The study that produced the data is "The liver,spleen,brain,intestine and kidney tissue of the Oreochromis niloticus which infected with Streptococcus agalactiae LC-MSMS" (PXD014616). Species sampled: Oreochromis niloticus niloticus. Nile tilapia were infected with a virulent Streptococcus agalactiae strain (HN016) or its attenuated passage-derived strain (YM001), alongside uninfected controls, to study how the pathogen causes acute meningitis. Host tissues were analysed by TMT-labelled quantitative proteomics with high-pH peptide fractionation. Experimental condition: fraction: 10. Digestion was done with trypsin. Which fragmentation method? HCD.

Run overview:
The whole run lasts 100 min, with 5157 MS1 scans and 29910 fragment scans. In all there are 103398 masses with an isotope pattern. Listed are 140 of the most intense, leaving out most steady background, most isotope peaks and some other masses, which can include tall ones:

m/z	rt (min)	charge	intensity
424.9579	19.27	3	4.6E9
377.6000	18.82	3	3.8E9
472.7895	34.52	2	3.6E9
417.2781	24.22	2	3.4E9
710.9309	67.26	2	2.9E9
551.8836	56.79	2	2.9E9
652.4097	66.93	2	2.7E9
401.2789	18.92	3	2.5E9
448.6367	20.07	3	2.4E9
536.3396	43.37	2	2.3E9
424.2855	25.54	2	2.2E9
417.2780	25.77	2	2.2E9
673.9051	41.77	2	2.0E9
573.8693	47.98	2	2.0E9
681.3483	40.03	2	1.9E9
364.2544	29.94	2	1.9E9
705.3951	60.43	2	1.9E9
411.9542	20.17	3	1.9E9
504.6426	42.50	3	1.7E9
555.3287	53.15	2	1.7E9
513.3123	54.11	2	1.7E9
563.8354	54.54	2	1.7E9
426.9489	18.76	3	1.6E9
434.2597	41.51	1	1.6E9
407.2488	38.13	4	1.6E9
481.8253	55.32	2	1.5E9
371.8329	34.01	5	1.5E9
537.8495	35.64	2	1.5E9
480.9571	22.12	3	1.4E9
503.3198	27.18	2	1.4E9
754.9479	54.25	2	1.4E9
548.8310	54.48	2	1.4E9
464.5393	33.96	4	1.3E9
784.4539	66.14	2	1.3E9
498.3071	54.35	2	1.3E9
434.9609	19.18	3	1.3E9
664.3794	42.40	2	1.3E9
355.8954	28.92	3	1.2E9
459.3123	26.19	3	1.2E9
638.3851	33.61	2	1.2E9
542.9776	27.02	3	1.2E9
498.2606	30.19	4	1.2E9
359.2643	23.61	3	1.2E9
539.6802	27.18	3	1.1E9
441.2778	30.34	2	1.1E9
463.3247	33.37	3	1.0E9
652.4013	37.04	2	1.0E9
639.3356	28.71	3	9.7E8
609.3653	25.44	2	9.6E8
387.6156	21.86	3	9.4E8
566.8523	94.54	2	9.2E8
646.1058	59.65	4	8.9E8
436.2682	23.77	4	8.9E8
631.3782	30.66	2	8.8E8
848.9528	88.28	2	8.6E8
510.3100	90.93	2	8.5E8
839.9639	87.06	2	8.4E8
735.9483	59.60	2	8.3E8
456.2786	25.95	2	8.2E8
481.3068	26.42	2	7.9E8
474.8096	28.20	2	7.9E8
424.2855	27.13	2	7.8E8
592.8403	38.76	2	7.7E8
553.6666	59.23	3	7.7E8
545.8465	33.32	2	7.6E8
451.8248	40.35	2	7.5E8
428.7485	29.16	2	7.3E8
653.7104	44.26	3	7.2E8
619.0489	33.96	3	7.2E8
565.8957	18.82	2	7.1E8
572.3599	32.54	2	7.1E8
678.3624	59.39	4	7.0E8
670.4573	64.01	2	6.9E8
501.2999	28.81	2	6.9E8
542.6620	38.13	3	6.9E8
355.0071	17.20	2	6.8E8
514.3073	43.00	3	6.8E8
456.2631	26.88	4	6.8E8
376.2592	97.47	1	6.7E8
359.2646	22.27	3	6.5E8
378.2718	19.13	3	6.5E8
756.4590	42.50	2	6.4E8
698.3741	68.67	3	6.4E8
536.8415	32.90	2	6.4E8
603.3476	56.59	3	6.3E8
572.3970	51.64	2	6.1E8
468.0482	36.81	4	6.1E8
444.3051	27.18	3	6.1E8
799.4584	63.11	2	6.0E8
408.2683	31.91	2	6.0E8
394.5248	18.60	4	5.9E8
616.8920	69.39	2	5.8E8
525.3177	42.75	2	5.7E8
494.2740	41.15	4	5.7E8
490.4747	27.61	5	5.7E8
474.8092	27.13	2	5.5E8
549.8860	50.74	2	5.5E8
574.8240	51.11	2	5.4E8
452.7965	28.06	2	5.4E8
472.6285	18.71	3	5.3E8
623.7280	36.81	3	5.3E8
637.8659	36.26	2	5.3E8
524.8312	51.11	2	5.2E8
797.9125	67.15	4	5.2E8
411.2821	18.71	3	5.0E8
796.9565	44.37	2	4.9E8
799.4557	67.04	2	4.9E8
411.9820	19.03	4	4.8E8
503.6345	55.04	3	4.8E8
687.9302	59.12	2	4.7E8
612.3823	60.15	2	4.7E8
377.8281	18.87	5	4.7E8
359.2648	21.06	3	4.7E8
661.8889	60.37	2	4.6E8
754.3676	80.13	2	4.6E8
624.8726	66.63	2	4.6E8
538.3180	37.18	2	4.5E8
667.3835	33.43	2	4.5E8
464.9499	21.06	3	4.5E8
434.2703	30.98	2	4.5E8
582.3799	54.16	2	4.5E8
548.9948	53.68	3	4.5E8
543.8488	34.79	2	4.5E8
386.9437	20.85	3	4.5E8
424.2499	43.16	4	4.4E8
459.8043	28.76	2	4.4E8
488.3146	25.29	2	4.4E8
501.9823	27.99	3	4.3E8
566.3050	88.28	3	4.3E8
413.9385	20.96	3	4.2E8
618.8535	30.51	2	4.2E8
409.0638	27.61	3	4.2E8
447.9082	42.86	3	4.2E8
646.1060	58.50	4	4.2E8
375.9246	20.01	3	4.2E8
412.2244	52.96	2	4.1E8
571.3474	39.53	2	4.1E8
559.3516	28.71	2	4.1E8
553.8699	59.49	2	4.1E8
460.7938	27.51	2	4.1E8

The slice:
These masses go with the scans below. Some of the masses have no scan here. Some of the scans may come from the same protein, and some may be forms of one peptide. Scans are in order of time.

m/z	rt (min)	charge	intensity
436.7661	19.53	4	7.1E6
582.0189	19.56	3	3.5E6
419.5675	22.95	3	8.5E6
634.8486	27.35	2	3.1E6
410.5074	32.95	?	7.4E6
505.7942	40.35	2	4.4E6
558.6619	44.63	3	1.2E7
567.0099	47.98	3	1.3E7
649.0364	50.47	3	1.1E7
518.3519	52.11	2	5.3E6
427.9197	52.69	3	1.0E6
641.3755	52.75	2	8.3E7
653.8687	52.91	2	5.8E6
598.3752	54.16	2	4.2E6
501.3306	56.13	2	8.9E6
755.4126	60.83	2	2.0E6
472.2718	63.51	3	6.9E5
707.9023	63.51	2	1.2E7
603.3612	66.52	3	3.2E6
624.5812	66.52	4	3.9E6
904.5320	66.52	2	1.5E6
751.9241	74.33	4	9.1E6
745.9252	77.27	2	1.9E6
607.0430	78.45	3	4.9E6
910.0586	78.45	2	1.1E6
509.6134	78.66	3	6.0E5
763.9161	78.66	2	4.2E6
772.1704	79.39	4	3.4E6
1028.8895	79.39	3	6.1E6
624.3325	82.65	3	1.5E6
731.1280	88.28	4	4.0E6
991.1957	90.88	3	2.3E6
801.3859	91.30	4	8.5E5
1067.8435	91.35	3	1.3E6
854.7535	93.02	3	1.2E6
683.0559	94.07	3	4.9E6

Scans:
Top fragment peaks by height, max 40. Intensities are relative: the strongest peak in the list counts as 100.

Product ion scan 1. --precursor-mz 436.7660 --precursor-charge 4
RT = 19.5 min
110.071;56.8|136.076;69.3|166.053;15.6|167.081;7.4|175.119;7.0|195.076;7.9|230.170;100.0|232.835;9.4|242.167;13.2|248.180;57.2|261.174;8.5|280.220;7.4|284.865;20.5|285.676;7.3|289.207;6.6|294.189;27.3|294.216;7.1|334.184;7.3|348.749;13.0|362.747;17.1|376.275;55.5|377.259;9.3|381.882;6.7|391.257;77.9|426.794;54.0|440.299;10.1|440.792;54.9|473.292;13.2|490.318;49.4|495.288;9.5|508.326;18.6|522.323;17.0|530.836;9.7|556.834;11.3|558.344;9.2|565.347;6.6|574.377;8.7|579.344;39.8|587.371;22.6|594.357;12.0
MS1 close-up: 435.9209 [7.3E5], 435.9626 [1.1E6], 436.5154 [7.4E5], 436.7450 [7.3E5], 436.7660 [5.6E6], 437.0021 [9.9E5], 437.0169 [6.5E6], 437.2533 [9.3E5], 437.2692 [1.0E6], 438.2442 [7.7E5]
Annotated peaks:
  376.275 y1 +K(+229.16)
  490.318 y2 +N
  587.371 y3 +P
  294.189 y3++
  294.216 b1++ +(+229.16)-K(+229.16)
  362.747 b2++ +H
  242.167 b2+++
  391.257 b3++ +G
  261.174 b3+++
  440.792 b4++ +V
  522.323 b5++ +Y
  579.344 b6++ +N
  473.292 y2-NH3
  285.676 y3-NH3++
  110.071 imm. H
  136.076 imm. Y
  230.170 intact tag
ID: (+229.16)-K(+229.16)HGVYNPNK(+229.16) - very strong
From: Malate dehydrogenase (MDH2, I3KY60)

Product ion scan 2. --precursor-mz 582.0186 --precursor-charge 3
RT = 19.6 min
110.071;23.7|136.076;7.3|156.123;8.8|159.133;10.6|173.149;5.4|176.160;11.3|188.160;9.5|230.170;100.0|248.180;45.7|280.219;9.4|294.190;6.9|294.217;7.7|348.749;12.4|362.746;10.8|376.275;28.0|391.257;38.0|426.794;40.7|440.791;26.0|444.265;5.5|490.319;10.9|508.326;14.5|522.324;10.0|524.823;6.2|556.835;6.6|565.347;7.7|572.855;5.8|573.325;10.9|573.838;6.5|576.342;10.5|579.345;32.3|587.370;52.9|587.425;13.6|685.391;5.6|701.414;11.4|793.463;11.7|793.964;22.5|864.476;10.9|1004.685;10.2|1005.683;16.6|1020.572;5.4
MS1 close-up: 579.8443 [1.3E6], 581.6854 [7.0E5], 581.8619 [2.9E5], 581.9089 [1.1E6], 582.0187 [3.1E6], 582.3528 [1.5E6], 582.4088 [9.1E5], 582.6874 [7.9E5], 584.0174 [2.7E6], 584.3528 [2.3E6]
The same neutral mass as scan 1, in a different charge state and at about the same time. Shared peaks include that scan's b3++, b4++, b5++, b6++, y1, y2, y3 and y3++.
Annotated peaks:
  376.275 y1 +K(+229.16)
  490.319 y2 +N
  587.370 y3 +P
  294.190 y3++
  701.414 y4 +N
  864.476 y5 +Y
  1020.572 y7 +GV
  587.425 b1 +(+229.16)-K(+229.16)
  294.217 b1++
  362.746 b2++ +H
  391.257 b3++ +G
  440.791 b4++ +V
  522.324 b5++ +Y
  579.345 b6++ +N
  576.342 p-NH3+++
  110.071 imm. H
  136.076 imm. Y
  230.170 intact tag
ID: (+229.16)-K(+229.16)HGVYNPNK(+229.16) - very strong
From: Malate dehydrogenase (MDH2, I3KY60)

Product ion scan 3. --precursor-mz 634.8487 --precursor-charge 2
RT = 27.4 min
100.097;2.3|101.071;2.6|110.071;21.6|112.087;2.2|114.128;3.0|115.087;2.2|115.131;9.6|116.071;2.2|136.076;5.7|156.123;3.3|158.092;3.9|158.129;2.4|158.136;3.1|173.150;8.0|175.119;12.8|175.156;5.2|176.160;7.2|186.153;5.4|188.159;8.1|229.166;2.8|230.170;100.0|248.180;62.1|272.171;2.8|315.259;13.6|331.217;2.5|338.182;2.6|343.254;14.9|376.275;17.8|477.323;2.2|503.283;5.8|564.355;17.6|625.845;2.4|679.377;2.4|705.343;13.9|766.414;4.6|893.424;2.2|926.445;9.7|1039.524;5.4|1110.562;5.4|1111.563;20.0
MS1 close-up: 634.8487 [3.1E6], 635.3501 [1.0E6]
Annotated peaks:
  376.275 y1 +K(+229.16)
  477.323 y2 +T
  564.355 y3 +S
  679.377 y4 +D
  766.414 y5 +S
  926.445 y6 +C(+57.02)
  343.254 b1 +(+229.16)-I
  503.283 b2 +C(+57.02)
  705.343 b4 +SD
  893.424 b6 +ST
  315.259 a1
  625.845 p-H2O++
  230.170 intact tag
ID: (+229.16)-IC(+57.02)SDSTK(+229.16) - very strong
From: C-C motif chemokine (A0A669C1S2)

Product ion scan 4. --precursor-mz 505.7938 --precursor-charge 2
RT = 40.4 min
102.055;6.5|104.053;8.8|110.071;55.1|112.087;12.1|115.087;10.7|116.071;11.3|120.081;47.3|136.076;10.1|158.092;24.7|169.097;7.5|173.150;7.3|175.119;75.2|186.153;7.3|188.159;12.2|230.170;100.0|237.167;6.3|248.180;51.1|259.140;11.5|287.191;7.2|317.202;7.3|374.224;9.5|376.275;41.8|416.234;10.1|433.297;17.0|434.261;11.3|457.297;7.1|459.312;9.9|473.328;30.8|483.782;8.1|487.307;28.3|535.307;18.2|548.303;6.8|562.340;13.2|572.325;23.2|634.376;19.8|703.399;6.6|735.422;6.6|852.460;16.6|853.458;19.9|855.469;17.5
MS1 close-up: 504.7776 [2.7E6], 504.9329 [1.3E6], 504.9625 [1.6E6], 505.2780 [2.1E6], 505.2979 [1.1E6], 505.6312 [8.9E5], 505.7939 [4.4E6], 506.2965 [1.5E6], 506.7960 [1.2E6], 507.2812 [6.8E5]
Annotated peaks:
  175.119 y1 +R
  317.202 b1 +(+229.16)-S
  374.224 b2 +G
  487.307 b3 +L
  634.376 b4 +F
  735.422 b5 +T
  158.092 y1-NH3
  259.140 y2-NH3
  459.312 a3
  112.087 imm. R-NH3
  120.081 imm. F
  230.170 intact tag
ID: (+229.16)-SGLFTTR - strong
From: Lysosome membrane protein 2 (LOC100698771, A0A669CN48)

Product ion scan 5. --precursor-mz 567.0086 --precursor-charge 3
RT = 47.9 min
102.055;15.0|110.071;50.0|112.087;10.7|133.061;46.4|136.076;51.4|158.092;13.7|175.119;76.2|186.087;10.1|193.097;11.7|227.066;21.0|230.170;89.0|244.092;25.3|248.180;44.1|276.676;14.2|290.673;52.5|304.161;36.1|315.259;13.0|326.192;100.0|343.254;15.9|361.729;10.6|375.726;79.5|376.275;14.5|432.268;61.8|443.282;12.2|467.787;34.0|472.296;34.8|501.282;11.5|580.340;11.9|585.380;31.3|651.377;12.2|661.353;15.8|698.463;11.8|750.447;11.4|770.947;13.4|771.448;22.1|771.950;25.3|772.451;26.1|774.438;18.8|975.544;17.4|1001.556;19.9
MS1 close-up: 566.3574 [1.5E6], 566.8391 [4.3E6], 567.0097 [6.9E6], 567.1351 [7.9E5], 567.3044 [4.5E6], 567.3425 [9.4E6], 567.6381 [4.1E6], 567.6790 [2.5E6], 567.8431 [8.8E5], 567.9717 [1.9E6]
Annotated peaks:
  175.119 y1 +R
  304.161 y2 +E
  1001.556 y6
  501.282 y6++
  343.254 b1 +(+229.16)-I
  472.296 b2 +E
  585.380 b3 +I
  698.463 b4 +I
  158.092 y1-NH3
  772.451 y4-H2O
  315.259 a1
  102.055 imm. E
  112.087 imm. R-NH3
  230.170 intact tag
ID: (+229.16)-IEIIPNK(+229.16)EER - very strong
From: a variant or close relative of Heat shock protein 90, alpha (cytosolic), class B member 1 (HSP90AB1, A0A669BBE4)

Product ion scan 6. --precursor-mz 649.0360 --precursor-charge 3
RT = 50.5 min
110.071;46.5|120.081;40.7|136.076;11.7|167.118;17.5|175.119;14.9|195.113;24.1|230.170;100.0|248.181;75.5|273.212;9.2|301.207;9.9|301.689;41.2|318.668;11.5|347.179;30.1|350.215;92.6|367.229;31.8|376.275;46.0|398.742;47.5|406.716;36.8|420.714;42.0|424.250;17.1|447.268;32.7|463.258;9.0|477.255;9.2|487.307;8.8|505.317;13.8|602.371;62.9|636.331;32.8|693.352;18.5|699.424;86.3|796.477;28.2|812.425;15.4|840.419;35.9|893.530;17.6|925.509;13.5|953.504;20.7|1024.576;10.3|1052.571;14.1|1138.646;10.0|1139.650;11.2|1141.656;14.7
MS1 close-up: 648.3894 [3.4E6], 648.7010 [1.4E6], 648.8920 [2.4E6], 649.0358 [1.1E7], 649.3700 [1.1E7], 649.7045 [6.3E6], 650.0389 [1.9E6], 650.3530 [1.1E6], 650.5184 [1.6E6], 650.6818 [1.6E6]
Annotated peaks:
  376.275 y1 +K(+229.16)
  505.317 y2 +E
  602.371 y3 +P
  301.689 y3++
  699.424 y4 +P
  350.215 y4++
  796.477 y5 +P
  398.742 y5++
  893.530 y6 +P
  447.268 y6++
  367.229 b1 +(+229.16)-H
  424.250 b2 +G
  636.331 b4 +PN(+0.98)
  318.668 b4++
  693.352 b5 +G
  347.179 b5++
  840.419 b6 +F
  420.714 b6++
  953.504 b7 +I
  477.255 b7++
  1052.571 b8 +V
  487.307 y2-H2O
  812.425 a6
  925.509 a7
  1024.576 a8
  167.118 internal PP-CO
  195.113 internal PP
  110.071 imm. H
  120.081 imm. F
  230.170 intact tag
ID: (+229.16)-HGPN(+0.98)GFIVPPPPEK(+229.16) - strong
From: Sorting nexin-1 (SNX1, I3K4V5)

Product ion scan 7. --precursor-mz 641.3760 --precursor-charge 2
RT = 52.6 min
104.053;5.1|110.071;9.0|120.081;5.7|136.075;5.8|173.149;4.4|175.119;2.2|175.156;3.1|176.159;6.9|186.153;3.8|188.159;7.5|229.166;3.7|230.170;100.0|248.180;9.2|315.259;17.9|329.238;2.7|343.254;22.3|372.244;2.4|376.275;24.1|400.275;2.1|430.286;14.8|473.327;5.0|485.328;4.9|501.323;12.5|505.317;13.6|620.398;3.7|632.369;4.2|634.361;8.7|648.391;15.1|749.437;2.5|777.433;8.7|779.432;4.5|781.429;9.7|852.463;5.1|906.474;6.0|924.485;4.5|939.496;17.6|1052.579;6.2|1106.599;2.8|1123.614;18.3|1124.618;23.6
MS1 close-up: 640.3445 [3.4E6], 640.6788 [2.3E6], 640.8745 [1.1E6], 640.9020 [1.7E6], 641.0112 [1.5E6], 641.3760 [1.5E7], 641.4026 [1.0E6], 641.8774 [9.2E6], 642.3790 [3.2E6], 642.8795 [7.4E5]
Annotated peaks:
  376.275 y1 +K(+229.16)
  505.317 y2 +E
  634.361 y3 +E
  781.429 y4 +F
  852.463 y5 +A
  939.496 y6 +S
  343.254 b1 +(+229.16)-L
  430.286 b2 +S
  501.323 b3 +A
  648.391 b4 +F
  777.433 b5 +E
  906.474 b6 +E
  315.259 a1
  473.327 a3
  620.398 a4
  749.437 a5
  632.369 p-H2O++
  120.081 imm. F
  230.170 intact tag
ID: (+229.16)-LSAFEEK(+229.16) - very strong
From: Malate dehydrogenase (MDH2, I3KY60)

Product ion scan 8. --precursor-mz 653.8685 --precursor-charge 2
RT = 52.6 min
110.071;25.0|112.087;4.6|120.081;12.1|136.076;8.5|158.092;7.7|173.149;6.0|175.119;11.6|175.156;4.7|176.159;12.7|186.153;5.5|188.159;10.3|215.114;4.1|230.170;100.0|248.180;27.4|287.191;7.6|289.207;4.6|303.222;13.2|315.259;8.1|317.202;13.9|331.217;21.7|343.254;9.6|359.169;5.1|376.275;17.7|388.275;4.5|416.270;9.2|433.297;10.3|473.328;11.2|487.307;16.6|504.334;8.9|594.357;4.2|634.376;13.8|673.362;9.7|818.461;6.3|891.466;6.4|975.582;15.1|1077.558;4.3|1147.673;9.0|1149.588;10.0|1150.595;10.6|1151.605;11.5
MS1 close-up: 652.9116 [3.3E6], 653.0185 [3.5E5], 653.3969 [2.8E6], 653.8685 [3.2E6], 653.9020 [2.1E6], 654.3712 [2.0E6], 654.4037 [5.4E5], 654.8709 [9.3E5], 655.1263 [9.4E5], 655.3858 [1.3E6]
Annotated peaks:
  175.119 y1 +R
  673.362 y7
  891.466 y9 +AF
  317.202 b1 +(+229.16)-S
  416.270 b2 +V
  487.307 b3 +A
  634.376 b4 +F
  818.461 b6 +PS
  158.092 y1-NH3
  215.114 y2-NH3
  359.169 y4-NH3
  289.207 a1
  388.275 a2
  112.087 imm. R-NH3
  120.081 imm. F
  230.170 intact tag
ID: (+229.16)-SVAFPSIGSGR - very strong
From: Core histone macro-H2A (MACROH2A1, A0A669D736)

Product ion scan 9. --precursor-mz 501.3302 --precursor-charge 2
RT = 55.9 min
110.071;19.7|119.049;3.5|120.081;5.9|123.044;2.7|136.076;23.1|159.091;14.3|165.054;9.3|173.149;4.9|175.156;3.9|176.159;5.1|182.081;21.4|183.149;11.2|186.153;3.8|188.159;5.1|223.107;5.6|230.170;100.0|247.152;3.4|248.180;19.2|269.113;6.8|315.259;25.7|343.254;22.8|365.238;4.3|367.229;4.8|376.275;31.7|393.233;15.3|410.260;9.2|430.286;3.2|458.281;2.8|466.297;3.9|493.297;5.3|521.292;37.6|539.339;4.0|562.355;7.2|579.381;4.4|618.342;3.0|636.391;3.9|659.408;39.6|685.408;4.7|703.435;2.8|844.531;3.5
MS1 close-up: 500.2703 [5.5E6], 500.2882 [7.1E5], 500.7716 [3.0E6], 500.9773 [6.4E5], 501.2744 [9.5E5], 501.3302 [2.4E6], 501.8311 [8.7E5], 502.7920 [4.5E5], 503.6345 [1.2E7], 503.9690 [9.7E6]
Annotated peaks: -
ID: unknown

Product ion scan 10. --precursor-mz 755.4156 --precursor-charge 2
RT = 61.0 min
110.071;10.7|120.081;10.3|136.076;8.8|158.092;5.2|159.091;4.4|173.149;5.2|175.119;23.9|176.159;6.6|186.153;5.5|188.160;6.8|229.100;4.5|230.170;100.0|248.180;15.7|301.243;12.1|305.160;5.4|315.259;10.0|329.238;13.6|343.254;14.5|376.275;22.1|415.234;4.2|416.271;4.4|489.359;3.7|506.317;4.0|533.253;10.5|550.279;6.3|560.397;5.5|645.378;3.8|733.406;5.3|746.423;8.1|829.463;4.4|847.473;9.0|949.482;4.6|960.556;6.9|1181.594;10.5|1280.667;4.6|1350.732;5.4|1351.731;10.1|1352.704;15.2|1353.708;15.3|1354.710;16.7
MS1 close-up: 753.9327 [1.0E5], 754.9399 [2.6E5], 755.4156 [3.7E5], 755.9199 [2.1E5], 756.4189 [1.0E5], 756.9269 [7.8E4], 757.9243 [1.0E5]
Annotated peaks:
  175.119 y1 +R
  550.279 y4 +PMF
  1181.594 y10
  329.238 b1 +(+229.16)-V
  416.271 b2 +S
  645.378 b4 +TQ
  746.423 b5 +T
  847.473 b6 +T
  960.556 b7 +L
  158.092 y1-NH3
  305.160 y2-NH3
  533.253 y4-NH3
  829.463 b6-H2O
  301.243 a1
  120.081 imm. F
  230.170 intact tag
ID: (+229.16)-VSTQTTLPMFR - very strong
From: Sorting nexin-1 (SNX1, I3K4V5)

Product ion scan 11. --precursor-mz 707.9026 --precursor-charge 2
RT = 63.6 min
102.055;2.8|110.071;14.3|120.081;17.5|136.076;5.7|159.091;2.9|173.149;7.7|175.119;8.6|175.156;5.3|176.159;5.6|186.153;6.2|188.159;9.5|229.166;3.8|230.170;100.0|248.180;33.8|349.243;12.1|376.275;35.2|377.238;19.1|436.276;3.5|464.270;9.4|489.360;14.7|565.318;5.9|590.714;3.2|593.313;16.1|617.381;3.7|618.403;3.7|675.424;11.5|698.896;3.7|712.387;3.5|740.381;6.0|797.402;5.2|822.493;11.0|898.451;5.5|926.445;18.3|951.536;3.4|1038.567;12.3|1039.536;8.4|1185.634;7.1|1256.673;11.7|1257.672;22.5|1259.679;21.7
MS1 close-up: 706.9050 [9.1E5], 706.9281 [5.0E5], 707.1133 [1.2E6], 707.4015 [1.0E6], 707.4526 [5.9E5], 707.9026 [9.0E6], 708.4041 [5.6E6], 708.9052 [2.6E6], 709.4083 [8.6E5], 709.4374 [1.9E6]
Annotated peaks:
  376.275 y1 +K(+229.16)
  489.360 y2 +I
  618.403 y3 +E
  675.424 y4 +G
  822.493 y5 +F
  951.536 y6 +E
  1038.567 y7 +S
  377.238 b1 +(+229.16)-F
  464.270 b2 +S
  593.313 b3 +E
  740.381 b4 +F
  797.402 b5 +G
  926.445 b6 +E
  1039.536 b7 +I
  349.243 a1
  436.276 a2
  565.318 a3
  712.387 a4
  898.451 a6
  698.896 p-H2O++
  102.055 imm. E
  120.081 imm. F
  230.170 intact tag
ID: (+229.16)-FSEFGEIK(+229.16) - very strong
From: RNA-binding protein 8A (RBM8A, A0A669FAD3)

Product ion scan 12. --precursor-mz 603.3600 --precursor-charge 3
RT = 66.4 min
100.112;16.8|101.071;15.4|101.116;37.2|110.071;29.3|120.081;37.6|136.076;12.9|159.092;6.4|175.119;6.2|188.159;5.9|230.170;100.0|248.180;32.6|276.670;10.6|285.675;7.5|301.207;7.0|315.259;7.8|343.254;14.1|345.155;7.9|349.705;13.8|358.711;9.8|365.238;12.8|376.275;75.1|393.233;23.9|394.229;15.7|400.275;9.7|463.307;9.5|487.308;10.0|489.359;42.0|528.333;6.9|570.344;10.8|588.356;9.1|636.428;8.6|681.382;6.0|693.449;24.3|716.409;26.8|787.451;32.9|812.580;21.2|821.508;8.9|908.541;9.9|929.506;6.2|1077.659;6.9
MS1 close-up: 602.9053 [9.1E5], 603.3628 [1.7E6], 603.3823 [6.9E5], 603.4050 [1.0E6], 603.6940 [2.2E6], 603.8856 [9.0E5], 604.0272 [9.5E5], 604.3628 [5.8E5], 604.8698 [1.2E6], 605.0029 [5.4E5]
Annotated peaks:
  376.275 y1 +K(+229.16)
  489.359 y2 +L
  636.428 y3 +F
  693.449 y4 +G
  821.508 y6 +GA
  908.541 y7 +S
  301.207 b1 +(+229.16)-A
  400.275 b2 +V
  487.308 b3 +S
  588.356 b4 +T
  716.409 b5 +Q
  787.451 b6 +A
  570.344 b4-H2O
  101.071 imm. Q
  120.081 imm. F
  230.170 intact tag
ID: (+229.16)-AVSTQALSGAGFLK(+229.16) - very strong
From: Sorting nexin-1 (SNX1, I3K4V5)

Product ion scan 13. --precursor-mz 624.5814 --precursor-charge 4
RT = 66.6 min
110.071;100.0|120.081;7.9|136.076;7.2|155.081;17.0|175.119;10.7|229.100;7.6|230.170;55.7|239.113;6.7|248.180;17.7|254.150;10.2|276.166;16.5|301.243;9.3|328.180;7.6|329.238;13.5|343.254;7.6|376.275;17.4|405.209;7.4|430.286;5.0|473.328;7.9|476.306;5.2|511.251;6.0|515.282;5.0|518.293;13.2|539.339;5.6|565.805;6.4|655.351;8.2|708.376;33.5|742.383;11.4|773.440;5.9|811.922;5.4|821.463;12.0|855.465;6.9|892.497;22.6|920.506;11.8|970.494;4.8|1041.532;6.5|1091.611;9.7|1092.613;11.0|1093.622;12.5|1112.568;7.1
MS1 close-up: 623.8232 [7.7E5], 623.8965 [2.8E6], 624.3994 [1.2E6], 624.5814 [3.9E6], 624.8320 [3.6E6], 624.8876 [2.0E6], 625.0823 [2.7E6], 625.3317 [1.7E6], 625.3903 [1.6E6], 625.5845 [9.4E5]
Annotated peaks:
  175.119 y1 +R
  276.166 y2 +T
  405.209 y3 +E
  518.293 y4 +I
  655.351 y5 +H
  328.180 y5++
  742.383 y6 +S
  855.465 y7 +L
  970.494 y8 +D
  1041.532 y9 +A
  1112.568 y10 +A
  430.286 b2 +(+229.16)-SL
  708.376 b4 +YD
  821.463 b5 +I
  892.497 b6 +A
  515.282 b7++ +H
  565.805 b8++ +T
  811.922 b14-H2O++
  155.081 internal PG
  239.113 internal HT
  254.150 internal PGV
  511.251 internal PGVAAD
  110.071 imm. H
  136.076 imm. Y
  230.170 intact tag
ID: (+229.16)-SLYDIAHTPGVAADLSHIETR - very strong
From: Malate dehydrogenase (MDH2, I3KY60)

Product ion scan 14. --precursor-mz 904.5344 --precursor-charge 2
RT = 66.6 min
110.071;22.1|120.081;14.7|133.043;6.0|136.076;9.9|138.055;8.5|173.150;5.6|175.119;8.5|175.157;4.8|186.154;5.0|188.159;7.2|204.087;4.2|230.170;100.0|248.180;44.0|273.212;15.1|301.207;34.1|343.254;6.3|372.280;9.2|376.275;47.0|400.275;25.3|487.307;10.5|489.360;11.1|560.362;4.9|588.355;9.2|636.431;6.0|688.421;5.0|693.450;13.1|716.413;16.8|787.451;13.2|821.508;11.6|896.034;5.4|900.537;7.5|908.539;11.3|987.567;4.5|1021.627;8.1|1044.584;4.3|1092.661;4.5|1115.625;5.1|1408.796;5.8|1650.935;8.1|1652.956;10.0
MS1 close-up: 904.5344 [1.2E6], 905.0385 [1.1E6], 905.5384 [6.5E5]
Same neutral mass as scan 12, at another charge and at about the same time. Shared peaks include scan 12's b5, b6, y1, y2, y3, y4, y6 and y7.
Annotated peaks:
  376.275 y1 +K(+229.16)
  489.360 y2 +L
  636.431 y3 +F
  693.450 y4 +G
  821.508 y6 +GA
  908.539 y7 +S
  1021.627 y8 +L
  1092.661 y9 +A
  1408.796 y12 +STQ
  301.207 b1 +(+229.16)-A
  400.275 b2 +V
  487.307 b3 +S
  588.355 b4 +T
  716.413 b5 +Q
  787.451 b6 +A
  900.537 b7 +L
  987.567 b8 +S
  1044.584 b9 +G
  1115.625 b10 +A
  273.212 a1
  372.280 a2
  560.362 a4
  688.421 a5
  120.081 imm. F
  230.170 intact tag
ID: (+229.16)-AVSTQALSGAGFLK(+229.16) - very strong
From: Sorting nexin-1 (SNX1, I3K4V5)

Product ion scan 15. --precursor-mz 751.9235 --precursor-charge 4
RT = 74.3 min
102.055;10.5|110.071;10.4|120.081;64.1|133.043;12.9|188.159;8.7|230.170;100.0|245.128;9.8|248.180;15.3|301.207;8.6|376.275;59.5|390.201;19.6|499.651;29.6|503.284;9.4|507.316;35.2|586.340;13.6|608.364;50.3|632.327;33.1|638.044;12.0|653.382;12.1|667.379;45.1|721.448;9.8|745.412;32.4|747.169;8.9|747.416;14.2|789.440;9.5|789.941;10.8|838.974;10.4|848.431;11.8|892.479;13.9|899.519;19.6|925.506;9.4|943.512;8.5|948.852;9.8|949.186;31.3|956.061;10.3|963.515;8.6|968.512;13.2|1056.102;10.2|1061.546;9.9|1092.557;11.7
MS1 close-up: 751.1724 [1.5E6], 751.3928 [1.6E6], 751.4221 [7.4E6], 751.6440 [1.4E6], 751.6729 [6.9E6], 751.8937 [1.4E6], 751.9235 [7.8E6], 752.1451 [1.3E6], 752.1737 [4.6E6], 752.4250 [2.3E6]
Annotated peaks:
  376.275 y1 +K(+229.16)
  499.651 y6+++
  899.519 y9++ +GED
  956.061 y10++ +L
  1056.102 y12++ +AE
  390.201 b1 +(+229.16)-C(+57.02)
  503.284 b2 +L
  632.327 b3 +E
  745.412 b4 +L
  892.479 b5 +F
  963.515 b6 +A
  1092.557 b7 +E
  747.169 p-NH3++++
  102.055 imm. E
  120.081 imm. F
  133.043 imm. C(cam)
  230.170 intact tag
  747.416 p-NH3++++ iso1
ID: (+229.16)-C(+57.02)LELFAELGEDK(+229.16)ENYK(+229.16)K(+229.16) as its M+2 isotope - very strong
From: Heat shock protein 90, alpha (cytosolic), class B member 1 (HSP90AB1, A0A669BBE4)

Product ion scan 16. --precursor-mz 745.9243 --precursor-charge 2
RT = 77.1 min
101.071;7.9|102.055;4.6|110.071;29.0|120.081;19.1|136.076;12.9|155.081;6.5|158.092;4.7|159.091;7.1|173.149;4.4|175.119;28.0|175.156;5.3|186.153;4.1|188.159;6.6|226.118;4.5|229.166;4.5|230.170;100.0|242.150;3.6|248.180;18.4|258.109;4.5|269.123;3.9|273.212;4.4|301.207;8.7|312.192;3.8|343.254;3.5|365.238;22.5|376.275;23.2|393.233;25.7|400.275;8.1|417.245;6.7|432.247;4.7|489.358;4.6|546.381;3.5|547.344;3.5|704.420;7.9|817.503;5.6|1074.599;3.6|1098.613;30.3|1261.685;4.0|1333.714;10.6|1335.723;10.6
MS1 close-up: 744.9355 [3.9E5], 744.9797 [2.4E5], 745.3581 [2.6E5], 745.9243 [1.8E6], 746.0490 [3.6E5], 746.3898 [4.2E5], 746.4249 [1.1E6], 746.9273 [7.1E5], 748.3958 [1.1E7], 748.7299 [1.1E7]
Annotated peaks:
  175.119 y1 +R
  417.245 y3 +LE
  1098.613 y9
  393.233 b1 +(+229.16)-Y
  704.420 b4 +PTL
  817.503 b5 +L
  1074.599 b7 +QE
  158.092 y1-NH3
  365.238 a1
  312.192 internal PTL
  101.071 imm. Q
  102.055 imm. E
  136.076 imm. Y
  230.170 intact tag
ID: (+229.16)-YPTLLQELER - very strong
From: Rac/Cdc42 guanine nucleotide exchange factor 6 (ARHGEF6, I3J3D5)

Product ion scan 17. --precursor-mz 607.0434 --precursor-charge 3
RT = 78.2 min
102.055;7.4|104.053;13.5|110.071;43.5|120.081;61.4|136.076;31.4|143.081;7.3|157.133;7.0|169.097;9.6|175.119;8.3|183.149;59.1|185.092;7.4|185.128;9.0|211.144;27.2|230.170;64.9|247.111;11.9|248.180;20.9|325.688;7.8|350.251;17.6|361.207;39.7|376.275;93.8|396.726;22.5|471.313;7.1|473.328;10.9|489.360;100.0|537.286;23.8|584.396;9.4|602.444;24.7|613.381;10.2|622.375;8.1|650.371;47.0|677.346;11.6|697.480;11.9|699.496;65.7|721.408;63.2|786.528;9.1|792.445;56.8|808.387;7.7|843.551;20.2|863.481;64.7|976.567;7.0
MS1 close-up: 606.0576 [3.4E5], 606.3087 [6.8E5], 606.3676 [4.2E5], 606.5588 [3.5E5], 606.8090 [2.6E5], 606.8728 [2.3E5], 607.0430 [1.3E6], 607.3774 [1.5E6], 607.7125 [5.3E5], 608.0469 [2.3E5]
Annotated peaks:
  376.275 y1 +K(+229.16)
  489.360 y2 +I
  602.444 y3 +I
  699.496 y4 +P
  350.251 y4++
  786.528 y5 +S
  843.551 y6 +G
  537.286 b3 +(+229.16)-GYS
  650.371 b4 +I
  721.408 b5 +A
  792.445 b6 +A
  863.481 b7 +A
  976.567 b8 +L
  622.375 a4
  143.081 internal AA
  157.133 internal IA-CO
  183.149 internal PI-CO
  185.092 internal SP
  185.128 internal IA
  211.144 internal PI
  136.076 imm. Y
  230.170 intact tag
ID: (+229.16)-GYSIAAALGSPIIK(+229.16) - very strong
From: Glutamate receptor (si:dkey-183j2.10, I3J7X3)

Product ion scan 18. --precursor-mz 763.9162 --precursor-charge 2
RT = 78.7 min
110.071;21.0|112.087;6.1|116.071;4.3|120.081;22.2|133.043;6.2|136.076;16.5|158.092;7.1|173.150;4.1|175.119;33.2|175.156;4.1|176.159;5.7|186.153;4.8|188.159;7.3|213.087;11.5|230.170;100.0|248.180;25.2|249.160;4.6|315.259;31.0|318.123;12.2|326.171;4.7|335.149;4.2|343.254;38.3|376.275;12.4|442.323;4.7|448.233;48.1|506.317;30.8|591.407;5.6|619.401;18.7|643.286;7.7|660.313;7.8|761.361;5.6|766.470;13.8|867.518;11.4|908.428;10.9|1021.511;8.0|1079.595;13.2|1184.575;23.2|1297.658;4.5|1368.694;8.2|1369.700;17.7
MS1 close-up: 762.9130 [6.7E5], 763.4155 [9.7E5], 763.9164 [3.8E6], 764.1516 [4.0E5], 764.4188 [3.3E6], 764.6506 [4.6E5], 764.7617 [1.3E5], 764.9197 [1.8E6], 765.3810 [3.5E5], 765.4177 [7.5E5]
Annotated peaks:
  175.119 y1 +R
  335.149 y2 +C(+57.02)
  448.233 y3 +L
  660.313 y5 +PD
  761.361 y6 +T
  908.428 y7 +F
  1021.511 y8 +I
  1184.575 y9 +Y
  343.254 b1 +(+229.16)-I
  506.317 b2 +Y
  619.401 b3 +I
  766.470 b4 +F
  867.518 b5 +T
  1079.595 b7 +PD
  158.092 y1-NH3
  318.123 y2-NH3
  643.286 y5-NH3
  315.259 a1
  591.407 a3
  213.087 internal PD
  326.171 internal PDL
  112.087 imm. R-NH3
  120.081 imm. F
  133.043 imm. C(cam)
  136.076 imm. Y
  230.170 intact tag
ID: (+229.16)-IYIFTPDLC(+57.02)R - very strong
From: Lysosome membrane protein 2 (LOC100698771, A0A669CN48)

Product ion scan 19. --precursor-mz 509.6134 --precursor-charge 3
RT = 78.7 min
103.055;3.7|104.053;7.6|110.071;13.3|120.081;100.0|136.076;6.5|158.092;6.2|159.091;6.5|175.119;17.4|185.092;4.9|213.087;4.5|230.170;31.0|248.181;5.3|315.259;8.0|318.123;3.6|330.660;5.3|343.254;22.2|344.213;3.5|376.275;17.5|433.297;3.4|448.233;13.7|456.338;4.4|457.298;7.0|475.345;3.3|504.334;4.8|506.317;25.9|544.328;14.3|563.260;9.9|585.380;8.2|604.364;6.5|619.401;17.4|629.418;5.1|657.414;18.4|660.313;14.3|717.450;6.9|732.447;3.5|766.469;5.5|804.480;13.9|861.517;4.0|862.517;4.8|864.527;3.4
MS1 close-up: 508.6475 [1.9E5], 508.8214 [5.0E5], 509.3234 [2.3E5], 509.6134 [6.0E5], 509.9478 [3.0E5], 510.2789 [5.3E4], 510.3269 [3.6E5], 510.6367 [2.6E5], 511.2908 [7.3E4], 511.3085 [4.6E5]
Same neutral mass as scan 18, in a different charge state and at about the same time. Recurring here: scan 18's b1, b2, b3, b4, y1, y3 and y5.
Annotated peaks:
  175.119 y1 +R
  448.233 y3 +LC(+57.02)
  563.260 y4 +D
  660.313 y5 +P
  330.660 y5++
  343.254 b1 +(+229.16)-I
  506.317 b2 +Y
  619.401 b3 +I
  766.469 b4 +F
  158.092 y1-NH3
  318.123 y2-NH3
  315.259 a1
  185.092 internal PD-CO
  213.087 internal PD
  120.081 imm. F
  136.076 imm. Y
  230.170 intact tag
ID: (+229.16)-IYIFTPDLC(+57.02)R - very strong
From: Lysosome membrane protein 2 (LOC100698771, A0A669CN48)

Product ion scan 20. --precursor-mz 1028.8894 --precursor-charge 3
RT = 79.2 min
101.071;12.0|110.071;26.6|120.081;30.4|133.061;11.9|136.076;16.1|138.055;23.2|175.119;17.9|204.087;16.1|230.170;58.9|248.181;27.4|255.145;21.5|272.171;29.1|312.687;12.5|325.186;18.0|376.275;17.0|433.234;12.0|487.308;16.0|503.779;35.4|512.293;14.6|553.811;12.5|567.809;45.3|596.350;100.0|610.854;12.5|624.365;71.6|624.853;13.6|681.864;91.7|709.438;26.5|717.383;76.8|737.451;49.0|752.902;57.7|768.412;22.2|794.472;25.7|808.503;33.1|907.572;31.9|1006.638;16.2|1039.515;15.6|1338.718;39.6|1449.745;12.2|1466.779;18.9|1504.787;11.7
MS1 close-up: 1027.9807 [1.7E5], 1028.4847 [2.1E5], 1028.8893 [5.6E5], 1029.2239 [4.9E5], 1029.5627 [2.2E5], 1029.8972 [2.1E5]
Annotated peaks:
  175.119 y1 +R
  272.171 y2 +P
  596.350 y6
  709.438 y7 +I
  808.503 y8 +V
  907.572 y9 +V
  1006.638 y10 +V
  1338.718 y13 +GC(+57.02)D
  1466.779 y14 +Q
  487.308 b3 +(+229.16)-VTG
  624.365 b4 +H
  312.687 b4++
  737.451 b5 +I
  794.472 b6 +G
  503.779 b8++ +PD
  567.809 b9++ +Q
  681.864 b11++ +LD
  717.383 b12++ +A
  1504.787 b13 +A
  752.902 b13++
  1039.515 b18++
  255.145 y2-NH3
  1449.745 y14-NH3
  325.186 internal PAGV
  101.071 imm. Q
  110.071 imm. H
  230.170 intact tag
ID: (+229.16)-VTGHIGPDQLDAALQGC(+57.02)DVVVIPAGVPR as its M+1 isotope - very strong
From: Malate dehydrogenase (MDH2, I3KY60)

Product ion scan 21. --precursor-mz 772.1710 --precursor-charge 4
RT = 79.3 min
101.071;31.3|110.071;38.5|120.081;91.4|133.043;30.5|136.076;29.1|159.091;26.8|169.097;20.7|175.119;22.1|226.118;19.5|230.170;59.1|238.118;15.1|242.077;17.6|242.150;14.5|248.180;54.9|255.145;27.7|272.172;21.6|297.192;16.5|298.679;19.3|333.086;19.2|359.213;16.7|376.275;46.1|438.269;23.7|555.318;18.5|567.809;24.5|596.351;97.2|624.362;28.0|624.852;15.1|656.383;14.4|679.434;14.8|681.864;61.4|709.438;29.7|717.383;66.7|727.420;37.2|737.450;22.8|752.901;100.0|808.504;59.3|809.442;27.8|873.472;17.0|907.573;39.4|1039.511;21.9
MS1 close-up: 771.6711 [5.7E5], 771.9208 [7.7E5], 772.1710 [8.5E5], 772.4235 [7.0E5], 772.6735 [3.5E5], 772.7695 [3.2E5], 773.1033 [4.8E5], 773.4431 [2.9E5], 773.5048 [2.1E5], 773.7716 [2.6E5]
Annotated peaks:
  175.119 y1 +R
  272.172 y2 +P
  596.351 y6
  298.679 y6++
  709.438 y7 +I
  808.504 y8 +V
  907.573 y9 +V
  624.362 b4
  737.450 b5 +I
  567.809 b9++
  681.864 b11++ +LD
  717.383 b12++ +A
  752.901 b13++ +A
  809.442 b14++ +L
  873.472 b15++ +Q
  1039.511 b18++ +GC(+57.02)D
  255.145 y2-NH3
  169.097 internal PA
  226.118 internal PAG
  242.150 internal QL
  333.086 internal GC(+57.02)D
  101.071 imm. Q
  110.071 imm. H
  133.043 imm. C(cam)
  230.170 intact tag
ID: (+229.16)-VTGHIGPDQLDAALQGC(+57.02)DVVVIPAGVPR as its M+2 isotope - very strong
From: Malate dehydrogenase (MDH2, I3KY60)

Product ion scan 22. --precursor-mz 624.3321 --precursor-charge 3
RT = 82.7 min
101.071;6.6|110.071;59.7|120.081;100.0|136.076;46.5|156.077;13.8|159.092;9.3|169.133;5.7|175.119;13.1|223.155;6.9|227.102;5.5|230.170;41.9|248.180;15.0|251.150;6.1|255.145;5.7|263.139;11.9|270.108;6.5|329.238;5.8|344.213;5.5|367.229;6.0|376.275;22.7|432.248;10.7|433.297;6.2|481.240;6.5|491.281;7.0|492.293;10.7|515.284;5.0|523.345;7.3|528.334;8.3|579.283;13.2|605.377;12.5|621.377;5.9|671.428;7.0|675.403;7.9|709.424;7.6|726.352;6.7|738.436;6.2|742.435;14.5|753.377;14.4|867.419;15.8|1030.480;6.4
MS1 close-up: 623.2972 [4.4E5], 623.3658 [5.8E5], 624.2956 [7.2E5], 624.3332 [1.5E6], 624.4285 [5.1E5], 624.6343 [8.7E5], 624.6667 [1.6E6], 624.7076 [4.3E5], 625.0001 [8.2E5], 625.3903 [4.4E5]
Annotated peaks:
  175.119 y1 +R
  492.293 y4 +AFV
  605.377 y5 +L
  742.435 y6 +H
  344.213 b1 +(+229.16)-N
  491.281 b2 +F
  753.377 b4 +FD
  867.419 b5 +N
  1030.480 b6 +Y
  223.155 internal HL-CO
  251.150 internal HL
  263.139 internal YV
  110.071 imm. H
  120.081 imm. F
  136.076 imm. Y
  230.170 intact tag
ID: (+229.16)-NFFDNYVHLAFVR - very strong
From: Proline and arginine rich end leucine rich repeat protein (PRELP, I3KT26)

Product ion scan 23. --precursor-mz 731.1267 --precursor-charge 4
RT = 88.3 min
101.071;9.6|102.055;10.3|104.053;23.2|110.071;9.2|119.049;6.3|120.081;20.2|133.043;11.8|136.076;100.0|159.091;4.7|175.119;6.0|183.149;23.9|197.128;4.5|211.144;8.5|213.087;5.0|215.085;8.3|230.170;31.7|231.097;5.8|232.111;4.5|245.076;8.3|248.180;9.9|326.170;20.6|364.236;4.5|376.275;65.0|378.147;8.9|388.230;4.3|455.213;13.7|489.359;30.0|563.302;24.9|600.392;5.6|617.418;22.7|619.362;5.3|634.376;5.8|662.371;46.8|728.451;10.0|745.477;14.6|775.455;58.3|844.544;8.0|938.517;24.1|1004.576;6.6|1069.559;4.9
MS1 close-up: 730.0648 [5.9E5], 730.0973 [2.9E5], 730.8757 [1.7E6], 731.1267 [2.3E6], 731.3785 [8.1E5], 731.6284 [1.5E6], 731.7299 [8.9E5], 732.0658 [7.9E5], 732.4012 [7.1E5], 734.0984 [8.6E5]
Annotated peaks:
  376.275 y1 +K(+229.16)
  489.359 y2 +L
  617.418 y3 +Q
  745.477 y4 +Q
  844.544 y5 +V
  1004.576 y6 +C(+57.02)
  563.302 b3 +(+229.16)-GFE
  662.371 b4 +V
  775.455 b5 +L
  938.517 b6 +Y
  1069.559 b7 +M
  600.392 y3-NH3
  728.451 y4-NH3
  634.376 a4
  183.149 internal PI-CO
  211.144 internal PI
  213.087 internal TE-H2O
  231.097 internal TE
  245.076 internal DE
  326.170 internal PID
  455.213 internal EPID
  101.071 imm. Q
  102.055 imm. E
  104.053 imm. M
  120.081 imm. F
  133.043 imm. C(cam)
  136.076 imm. Y
  230.170 intact tag
ID: (+229.16)-GFEVLYMTEPIDEYC(+57.02)VQQLK(+229.16) as its M+1 isotope - very strong
From: Heat shock protein 90, alpha (cytosolic), class B member 1 (HSP90AB1, A0A669BBE4)

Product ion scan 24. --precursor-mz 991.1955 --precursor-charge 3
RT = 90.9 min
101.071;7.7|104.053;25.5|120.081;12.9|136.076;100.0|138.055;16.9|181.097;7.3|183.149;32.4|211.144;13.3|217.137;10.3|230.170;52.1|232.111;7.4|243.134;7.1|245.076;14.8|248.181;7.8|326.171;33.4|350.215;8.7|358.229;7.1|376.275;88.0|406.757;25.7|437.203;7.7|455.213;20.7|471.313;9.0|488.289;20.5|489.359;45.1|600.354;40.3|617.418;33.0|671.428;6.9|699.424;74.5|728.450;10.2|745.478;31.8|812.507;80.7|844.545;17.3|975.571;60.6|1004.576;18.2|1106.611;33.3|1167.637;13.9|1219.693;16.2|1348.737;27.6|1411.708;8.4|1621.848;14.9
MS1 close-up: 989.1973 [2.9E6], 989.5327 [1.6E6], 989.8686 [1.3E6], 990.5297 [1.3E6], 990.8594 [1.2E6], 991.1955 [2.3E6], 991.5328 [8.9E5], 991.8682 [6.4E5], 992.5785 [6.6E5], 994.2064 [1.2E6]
Annotated peaks:
  376.275 y1 +K(+229.16)
  489.359 y2 +L
  617.418 y3 +Q
  745.478 y4 +Q
  844.545 y5 +V
  1004.576 y6 +C(+57.02)
  1167.637 y7 +Y
  1411.708 y9 +DE
  1621.848 y11 +PI
  358.229 b2 +(+229.16)-AG
  471.313 b3 +L
  600.354 b4 +E
  699.424 b5 +V
  812.507 b6 +I
  975.571 b7 +Y
  1106.611 b8 +M
  1219.693 b9 +I
  1348.737 b10 +E
  728.450 y4-NH3
  671.428 a5
  183.149 internal PI-CO
  211.144 internal PI
  243.134 internal LE
  245.076 internal DE
  326.171 internal PID
  455.213 internal EPID
  101.071 imm. Q
  104.053 imm. M
  136.076 imm. Y
  230.170 intact tag
ID: (+229.16)-AGLEVIYMIEPIDEYC(+57.02)VQQLK(+229.16) as its M+2 isotope - very strong
From: a variant or close relative of Heat shock protein 90, alpha (cytosolic), class B member 1 (HSP90AB1, A0A669BBE4)

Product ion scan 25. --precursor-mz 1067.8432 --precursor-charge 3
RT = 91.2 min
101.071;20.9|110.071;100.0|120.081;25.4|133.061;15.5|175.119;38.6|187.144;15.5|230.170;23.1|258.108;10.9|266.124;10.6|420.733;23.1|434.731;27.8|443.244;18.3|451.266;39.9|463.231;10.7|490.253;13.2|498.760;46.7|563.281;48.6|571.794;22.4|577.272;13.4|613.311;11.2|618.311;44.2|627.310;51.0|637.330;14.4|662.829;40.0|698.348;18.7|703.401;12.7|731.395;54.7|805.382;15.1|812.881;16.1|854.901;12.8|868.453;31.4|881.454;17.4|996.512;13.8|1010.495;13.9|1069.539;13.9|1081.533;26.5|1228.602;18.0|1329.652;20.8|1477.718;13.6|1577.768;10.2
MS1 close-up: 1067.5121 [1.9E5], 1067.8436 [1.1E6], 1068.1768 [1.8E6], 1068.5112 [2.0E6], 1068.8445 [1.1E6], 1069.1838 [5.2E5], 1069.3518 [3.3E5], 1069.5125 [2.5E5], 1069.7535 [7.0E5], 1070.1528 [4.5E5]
Annotated peaks:
  175.119 y1 +R
  451.266 y3 +YI
  637.330 y5 +AD
  881.454 y7 +MI
  1010.495 y8 +E
  1081.533 y9 +A
  1228.602 y10 +F
  1329.652 y11 +T
  1577.768 y13 +TF
  490.253 b2 +(+229.16)-ME
  618.311 b3 +Q
  731.395 b4 +L
  868.453 b5 +H
  434.731 b5++
  996.512 b6 +Q
  498.760 b6++
  563.281 b7++ +E
  627.310 b8++ +Q
  662.829 b9++ +A
  698.348 b10++ +A
  812.881 b12++ +ND
  703.401 a4
  258.108 internal EQ
  266.124 internal HQ
  101.071 imm. Q
  110.071 imm. H
  120.081 imm. F
  230.170 intact tag
ID: (+229.16)-MEQLHQEQAANDTFTFAEMIADYIR - very strong
From: Sorting nexin-1 (SNX1, I3K4V5)

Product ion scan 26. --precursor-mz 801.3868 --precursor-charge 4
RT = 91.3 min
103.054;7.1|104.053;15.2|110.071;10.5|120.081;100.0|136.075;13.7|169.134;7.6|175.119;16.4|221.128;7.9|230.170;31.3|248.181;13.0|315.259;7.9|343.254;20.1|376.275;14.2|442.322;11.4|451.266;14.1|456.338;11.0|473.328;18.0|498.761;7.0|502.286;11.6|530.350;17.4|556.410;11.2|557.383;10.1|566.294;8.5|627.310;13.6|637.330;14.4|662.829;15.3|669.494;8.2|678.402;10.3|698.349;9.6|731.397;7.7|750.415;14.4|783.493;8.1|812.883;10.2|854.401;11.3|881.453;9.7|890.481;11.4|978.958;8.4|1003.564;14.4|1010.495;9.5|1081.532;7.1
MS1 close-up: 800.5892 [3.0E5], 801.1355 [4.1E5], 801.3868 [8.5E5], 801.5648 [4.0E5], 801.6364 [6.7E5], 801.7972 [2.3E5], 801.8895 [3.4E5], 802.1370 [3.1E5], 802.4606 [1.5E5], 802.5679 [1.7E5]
Annotated peaks:
  175.119 y1 +R
  451.266 y3 +YI
  566.294 y4 +D
  637.330 y5 +A
  750.415 y6 +I
  881.453 y7 +M
  1010.495 y8 +E
  1081.532 y9 +A
  731.397 b4
  498.761 b6++ +HQ
  627.310 b8++ +EQ
  662.829 b9++ +A
  698.349 b10++ +A
  812.883 b12++ +ND
  854.401 b13-H2O++
  978.958 b15-NH3++
  104.053 imm. M
  110.071 imm. H
  120.081 imm. F
  136.075 imm. Y
  230.170 intact tag
ID: (+229.16)-MEQLHQEQAANDTFTFAEMIADYIR as its M+1 isotope - very strong
From: Sorting nexin-1 (SNX1, I3K4V5)

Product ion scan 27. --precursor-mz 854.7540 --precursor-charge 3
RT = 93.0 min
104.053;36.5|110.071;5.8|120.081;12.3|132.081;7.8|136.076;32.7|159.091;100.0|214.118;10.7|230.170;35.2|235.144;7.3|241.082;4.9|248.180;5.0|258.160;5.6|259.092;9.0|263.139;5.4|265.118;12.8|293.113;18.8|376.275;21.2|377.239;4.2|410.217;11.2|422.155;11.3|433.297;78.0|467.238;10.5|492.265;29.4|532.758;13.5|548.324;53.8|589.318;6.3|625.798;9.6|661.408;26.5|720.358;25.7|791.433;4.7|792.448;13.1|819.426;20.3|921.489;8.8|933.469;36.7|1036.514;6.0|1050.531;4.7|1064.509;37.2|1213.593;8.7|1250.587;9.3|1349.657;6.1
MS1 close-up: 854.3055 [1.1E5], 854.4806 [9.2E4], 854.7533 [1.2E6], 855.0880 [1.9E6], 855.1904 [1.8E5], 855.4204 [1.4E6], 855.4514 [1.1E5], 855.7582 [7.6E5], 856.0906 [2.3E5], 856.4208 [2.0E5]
Annotated peaks:
  376.275 y1 +K(+229.16)
  433.297 y2 +G
  548.324 y3 +D
  661.408 y4 +I
  792.448 y5 +M
  921.489 y6 +E
  1050.531 y7 +E
  1213.593 y8 +Y
  377.239 b1 +(+229.16)-F
  492.265 b2 +D
  589.318 b3 +P
  720.358 b4 +M
  819.426 b5 +V
  933.469 b6 +N
  1064.509 b7 +M
  1250.587 b8 +W
  1349.657 b9 +V
  791.433 a5
  1036.514 a7
  214.118 internal VN
  235.144 internal VY-CO
  241.082 internal EE-H2O
  259.092 internal EE
  263.139 internal VY
  265.118 internal YE-CO
  293.113 internal YE
  422.155 internal YEE
  104.053 imm. M
  120.081 imm. F
  136.076 imm. Y
  159.091 imm. W
  230.170 intact tag
ID: (+229.16)-FDPMVNMWVYEEMIDGK(+229.16) - very strong
From: Glycerol-3-phosphate dehydrogenase [NAD(+)] (LOC100698967, A0A669DNX4)

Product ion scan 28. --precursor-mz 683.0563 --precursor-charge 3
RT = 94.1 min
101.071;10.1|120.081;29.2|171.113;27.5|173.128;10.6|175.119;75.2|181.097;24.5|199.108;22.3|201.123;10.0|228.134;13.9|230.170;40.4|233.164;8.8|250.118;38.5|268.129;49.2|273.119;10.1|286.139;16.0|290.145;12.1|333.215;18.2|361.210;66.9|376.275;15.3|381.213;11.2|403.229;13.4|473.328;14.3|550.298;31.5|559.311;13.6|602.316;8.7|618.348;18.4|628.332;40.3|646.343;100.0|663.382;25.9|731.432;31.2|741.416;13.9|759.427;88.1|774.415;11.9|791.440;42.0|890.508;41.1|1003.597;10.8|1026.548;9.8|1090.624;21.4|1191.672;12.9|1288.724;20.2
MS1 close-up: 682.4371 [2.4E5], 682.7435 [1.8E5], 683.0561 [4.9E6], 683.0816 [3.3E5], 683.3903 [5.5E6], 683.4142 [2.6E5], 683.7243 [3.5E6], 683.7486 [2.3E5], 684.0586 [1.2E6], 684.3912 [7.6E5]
Annotated peaks:
  175.119 y1 +R
  290.145 y2 +D
  403.229 y3 +L
  550.298 y4 +F
  663.382 y5 +L
  791.440 y6 +Q
  890.508 y7 +V
  1003.597 y8 +L
  1090.624 y9 +S
  1191.672 y10 +T
  1288.724 y11 +P
  361.210 b1 +(+229.16)-M
  559.311 b3 +PT
  646.343 b4 +S
  759.427 b5 +I
  273.119 y2-NH3
  774.415 y6-NH3
  628.332 b4-H2O
  741.416 b5-H2O
  1026.548 b8-H2O
  333.215 a1
  618.348 a4
  731.432 a5
  171.113 internal PT-CO
  173.128 internal SI-CO
  181.097 internal PT-H2O
  199.108 internal PT
  201.123 internal SI
  228.134 internal VQ
  268.129 internal PTS-H2O
  286.139 internal PTS
  101.071 imm. Q
  120.081 imm. F
  230.170 intact tag
ID: (+229.16)-MPTSIPTSLVQLFLDR - very strong
From: Proline and arginine rich end leucine rich repeat protein (PRELP, I3KT26)

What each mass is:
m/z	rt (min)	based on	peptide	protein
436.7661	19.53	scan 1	(+229.16)-K(+229.16)HGVYNPNK(+229.16)	MDH2
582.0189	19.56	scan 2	(+229.16)-K(+229.16)HGVYNPNK(+229.16)	MDH2
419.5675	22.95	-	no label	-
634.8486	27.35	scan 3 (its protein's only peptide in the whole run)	(+229.16)-IC(+57.02)SDSTK(+229.16)	C-C motif chemokine (A0A669C1S2) (rests on one peptide)
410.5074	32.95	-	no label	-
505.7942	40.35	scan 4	(+229.16)-SGLFTTR	Lysosome membrane protein 2 (A0A669CN48)
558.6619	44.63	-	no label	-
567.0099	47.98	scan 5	(+229.16)-IEIIPNK(+229.16)EER	a variant or close relative of HSP90AB1
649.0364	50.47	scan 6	(+229.16)-HGPN(+0.98)GFIVPPPPEK(+229.16)	SNX1
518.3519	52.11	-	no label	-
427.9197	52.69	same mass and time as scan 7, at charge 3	(+229.16)-LSAFEEK(+229.16)	MDH2
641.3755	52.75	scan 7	(+229.16)-LSAFEEK(+229.16)	MDH2
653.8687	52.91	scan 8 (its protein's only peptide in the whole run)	(+229.16)-SVAFPSIGSGR	MACROH2A1 (rests on one peptide)
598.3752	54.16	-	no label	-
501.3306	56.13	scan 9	no label	-
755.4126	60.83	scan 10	(+229.16)-VSTQTTLPMFR	SNX1
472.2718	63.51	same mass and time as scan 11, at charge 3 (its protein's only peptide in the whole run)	(+229.16)-FSEFGEIK(+229.16)	RBM8A (rests on one peptide)
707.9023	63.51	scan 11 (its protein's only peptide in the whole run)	(+229.16)-FSEFGEIK(+229.16)	RBM8A (rests on one peptide)
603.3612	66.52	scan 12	(+229.16)-AVSTQALSGAGFLK(+229.16)	SNX1
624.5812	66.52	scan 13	(+229.16)-SLYDIAHTPGVAADLSHIETR	MDH2
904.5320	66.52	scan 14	(+229.16)-AVSTQALSGAGFLK(+229.16)	SNX1
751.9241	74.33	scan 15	(+229.16)-C(+57.02)LELFAELGEDK(+229.16)ENYK(+229.16)K(+229.16) as its M+2 isotope	HSP90AB1
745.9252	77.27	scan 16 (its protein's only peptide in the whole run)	(+229.16)-YPTLLQELER	ARHGEF6 (rests on one peptide)
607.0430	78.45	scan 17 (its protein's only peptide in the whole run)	(+229.16)-GYSIAAALGSPIIK(+229.16)	si:dkey-183j2.10 (rests on one peptide)
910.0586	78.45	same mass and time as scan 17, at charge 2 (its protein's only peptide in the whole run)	(+229.16)-GYSIAAALGSPIIK(+229.16)	si:dkey-183j2.10 (rests on one peptide)
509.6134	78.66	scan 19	(+229.16)-IYIFTPDLC(+57.02)R	Lysosome membrane protein 2 (A0A669CN48)
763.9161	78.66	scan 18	(+229.16)-IYIFTPDLC(+57.02)R	Lysosome membrane protein 2 (A0A669CN48)
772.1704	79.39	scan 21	(+229.16)-VTGHIGPDQLDAALQGC(+57.02)DVVVIPAGVPR as its M+2 isotope	MDH2
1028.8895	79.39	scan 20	(+229.16)-VTGHIGPDQLDAALQGC(+57.02)DVVVIPAGVPR as its M+1 isotope	MDH2
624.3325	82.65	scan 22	(+229.16)-NFFDNYVHLAFVR	PRELP
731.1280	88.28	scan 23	(+229.16)-GFEVLYMTEPIDEYC(+57.02)VQQLK(+229.16) as its M+1 isotope	HSP90AB1
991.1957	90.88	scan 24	(+229.16)-AGLEVIYMIEPIDEYC(+57.02)VQQLK(+229.16) as its M+2 isotope	a variant or close relative of HSP90AB1
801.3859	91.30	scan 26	(+229.16)-MEQLHQEQAANDTFTFAEMIADYIR as its M+1 isotope	SNX1
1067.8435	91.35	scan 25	(+229.16)-MEQLHQEQAANDTFTFAEMIADYIR	SNX1
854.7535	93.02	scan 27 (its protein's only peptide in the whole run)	(+229.16)-FDPMVNMWVYEEMIDGK(+229.16)	Glycerol-3-phosphate dehydrogenase [NAD(+)] (A0A669DNX4) (rests on one peptide)
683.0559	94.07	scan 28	(+229.16)-MPTSIPTSLVQLFLDR	PRELP

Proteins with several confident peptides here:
- Scans 1, 2, 7, 13, 20 and 21: 4 peptides of Malate dehydrogenase (MDH2, I3KY60). These scans cover residues 53-73, 76-103, 156-164 and 307-313 of its 331 residues.
- Scans 4, 18 and 19: 2 peptides of Lysosome membrane protein 2 (LOC100698771, A0A669CN48). These scans cover residues 168-174 and 269-278 of its 632 residues.
- Scans 5, 15, 23 and 24: 4 peptides of Heat shock protein 90, alpha (cytosolic), class B member 1 (HSP90AB1, A0A669BBE4) or of its close relatives.
- Scans 6, 10, 12, 14, 25 and 26: 4 peptides of Sorting nexin-1 (SNX1, I3K4V5). These scans cover residues 394-404, 428-441, 500-513 and 604-628 of its 749 residues.
- Scans 22 and 28: 2 peptides of Proline and arginine rich end leucine rich repeat protein (PRELP, I3KT26). These scans cover residues 236-251 and 260-272 of its 379 residues.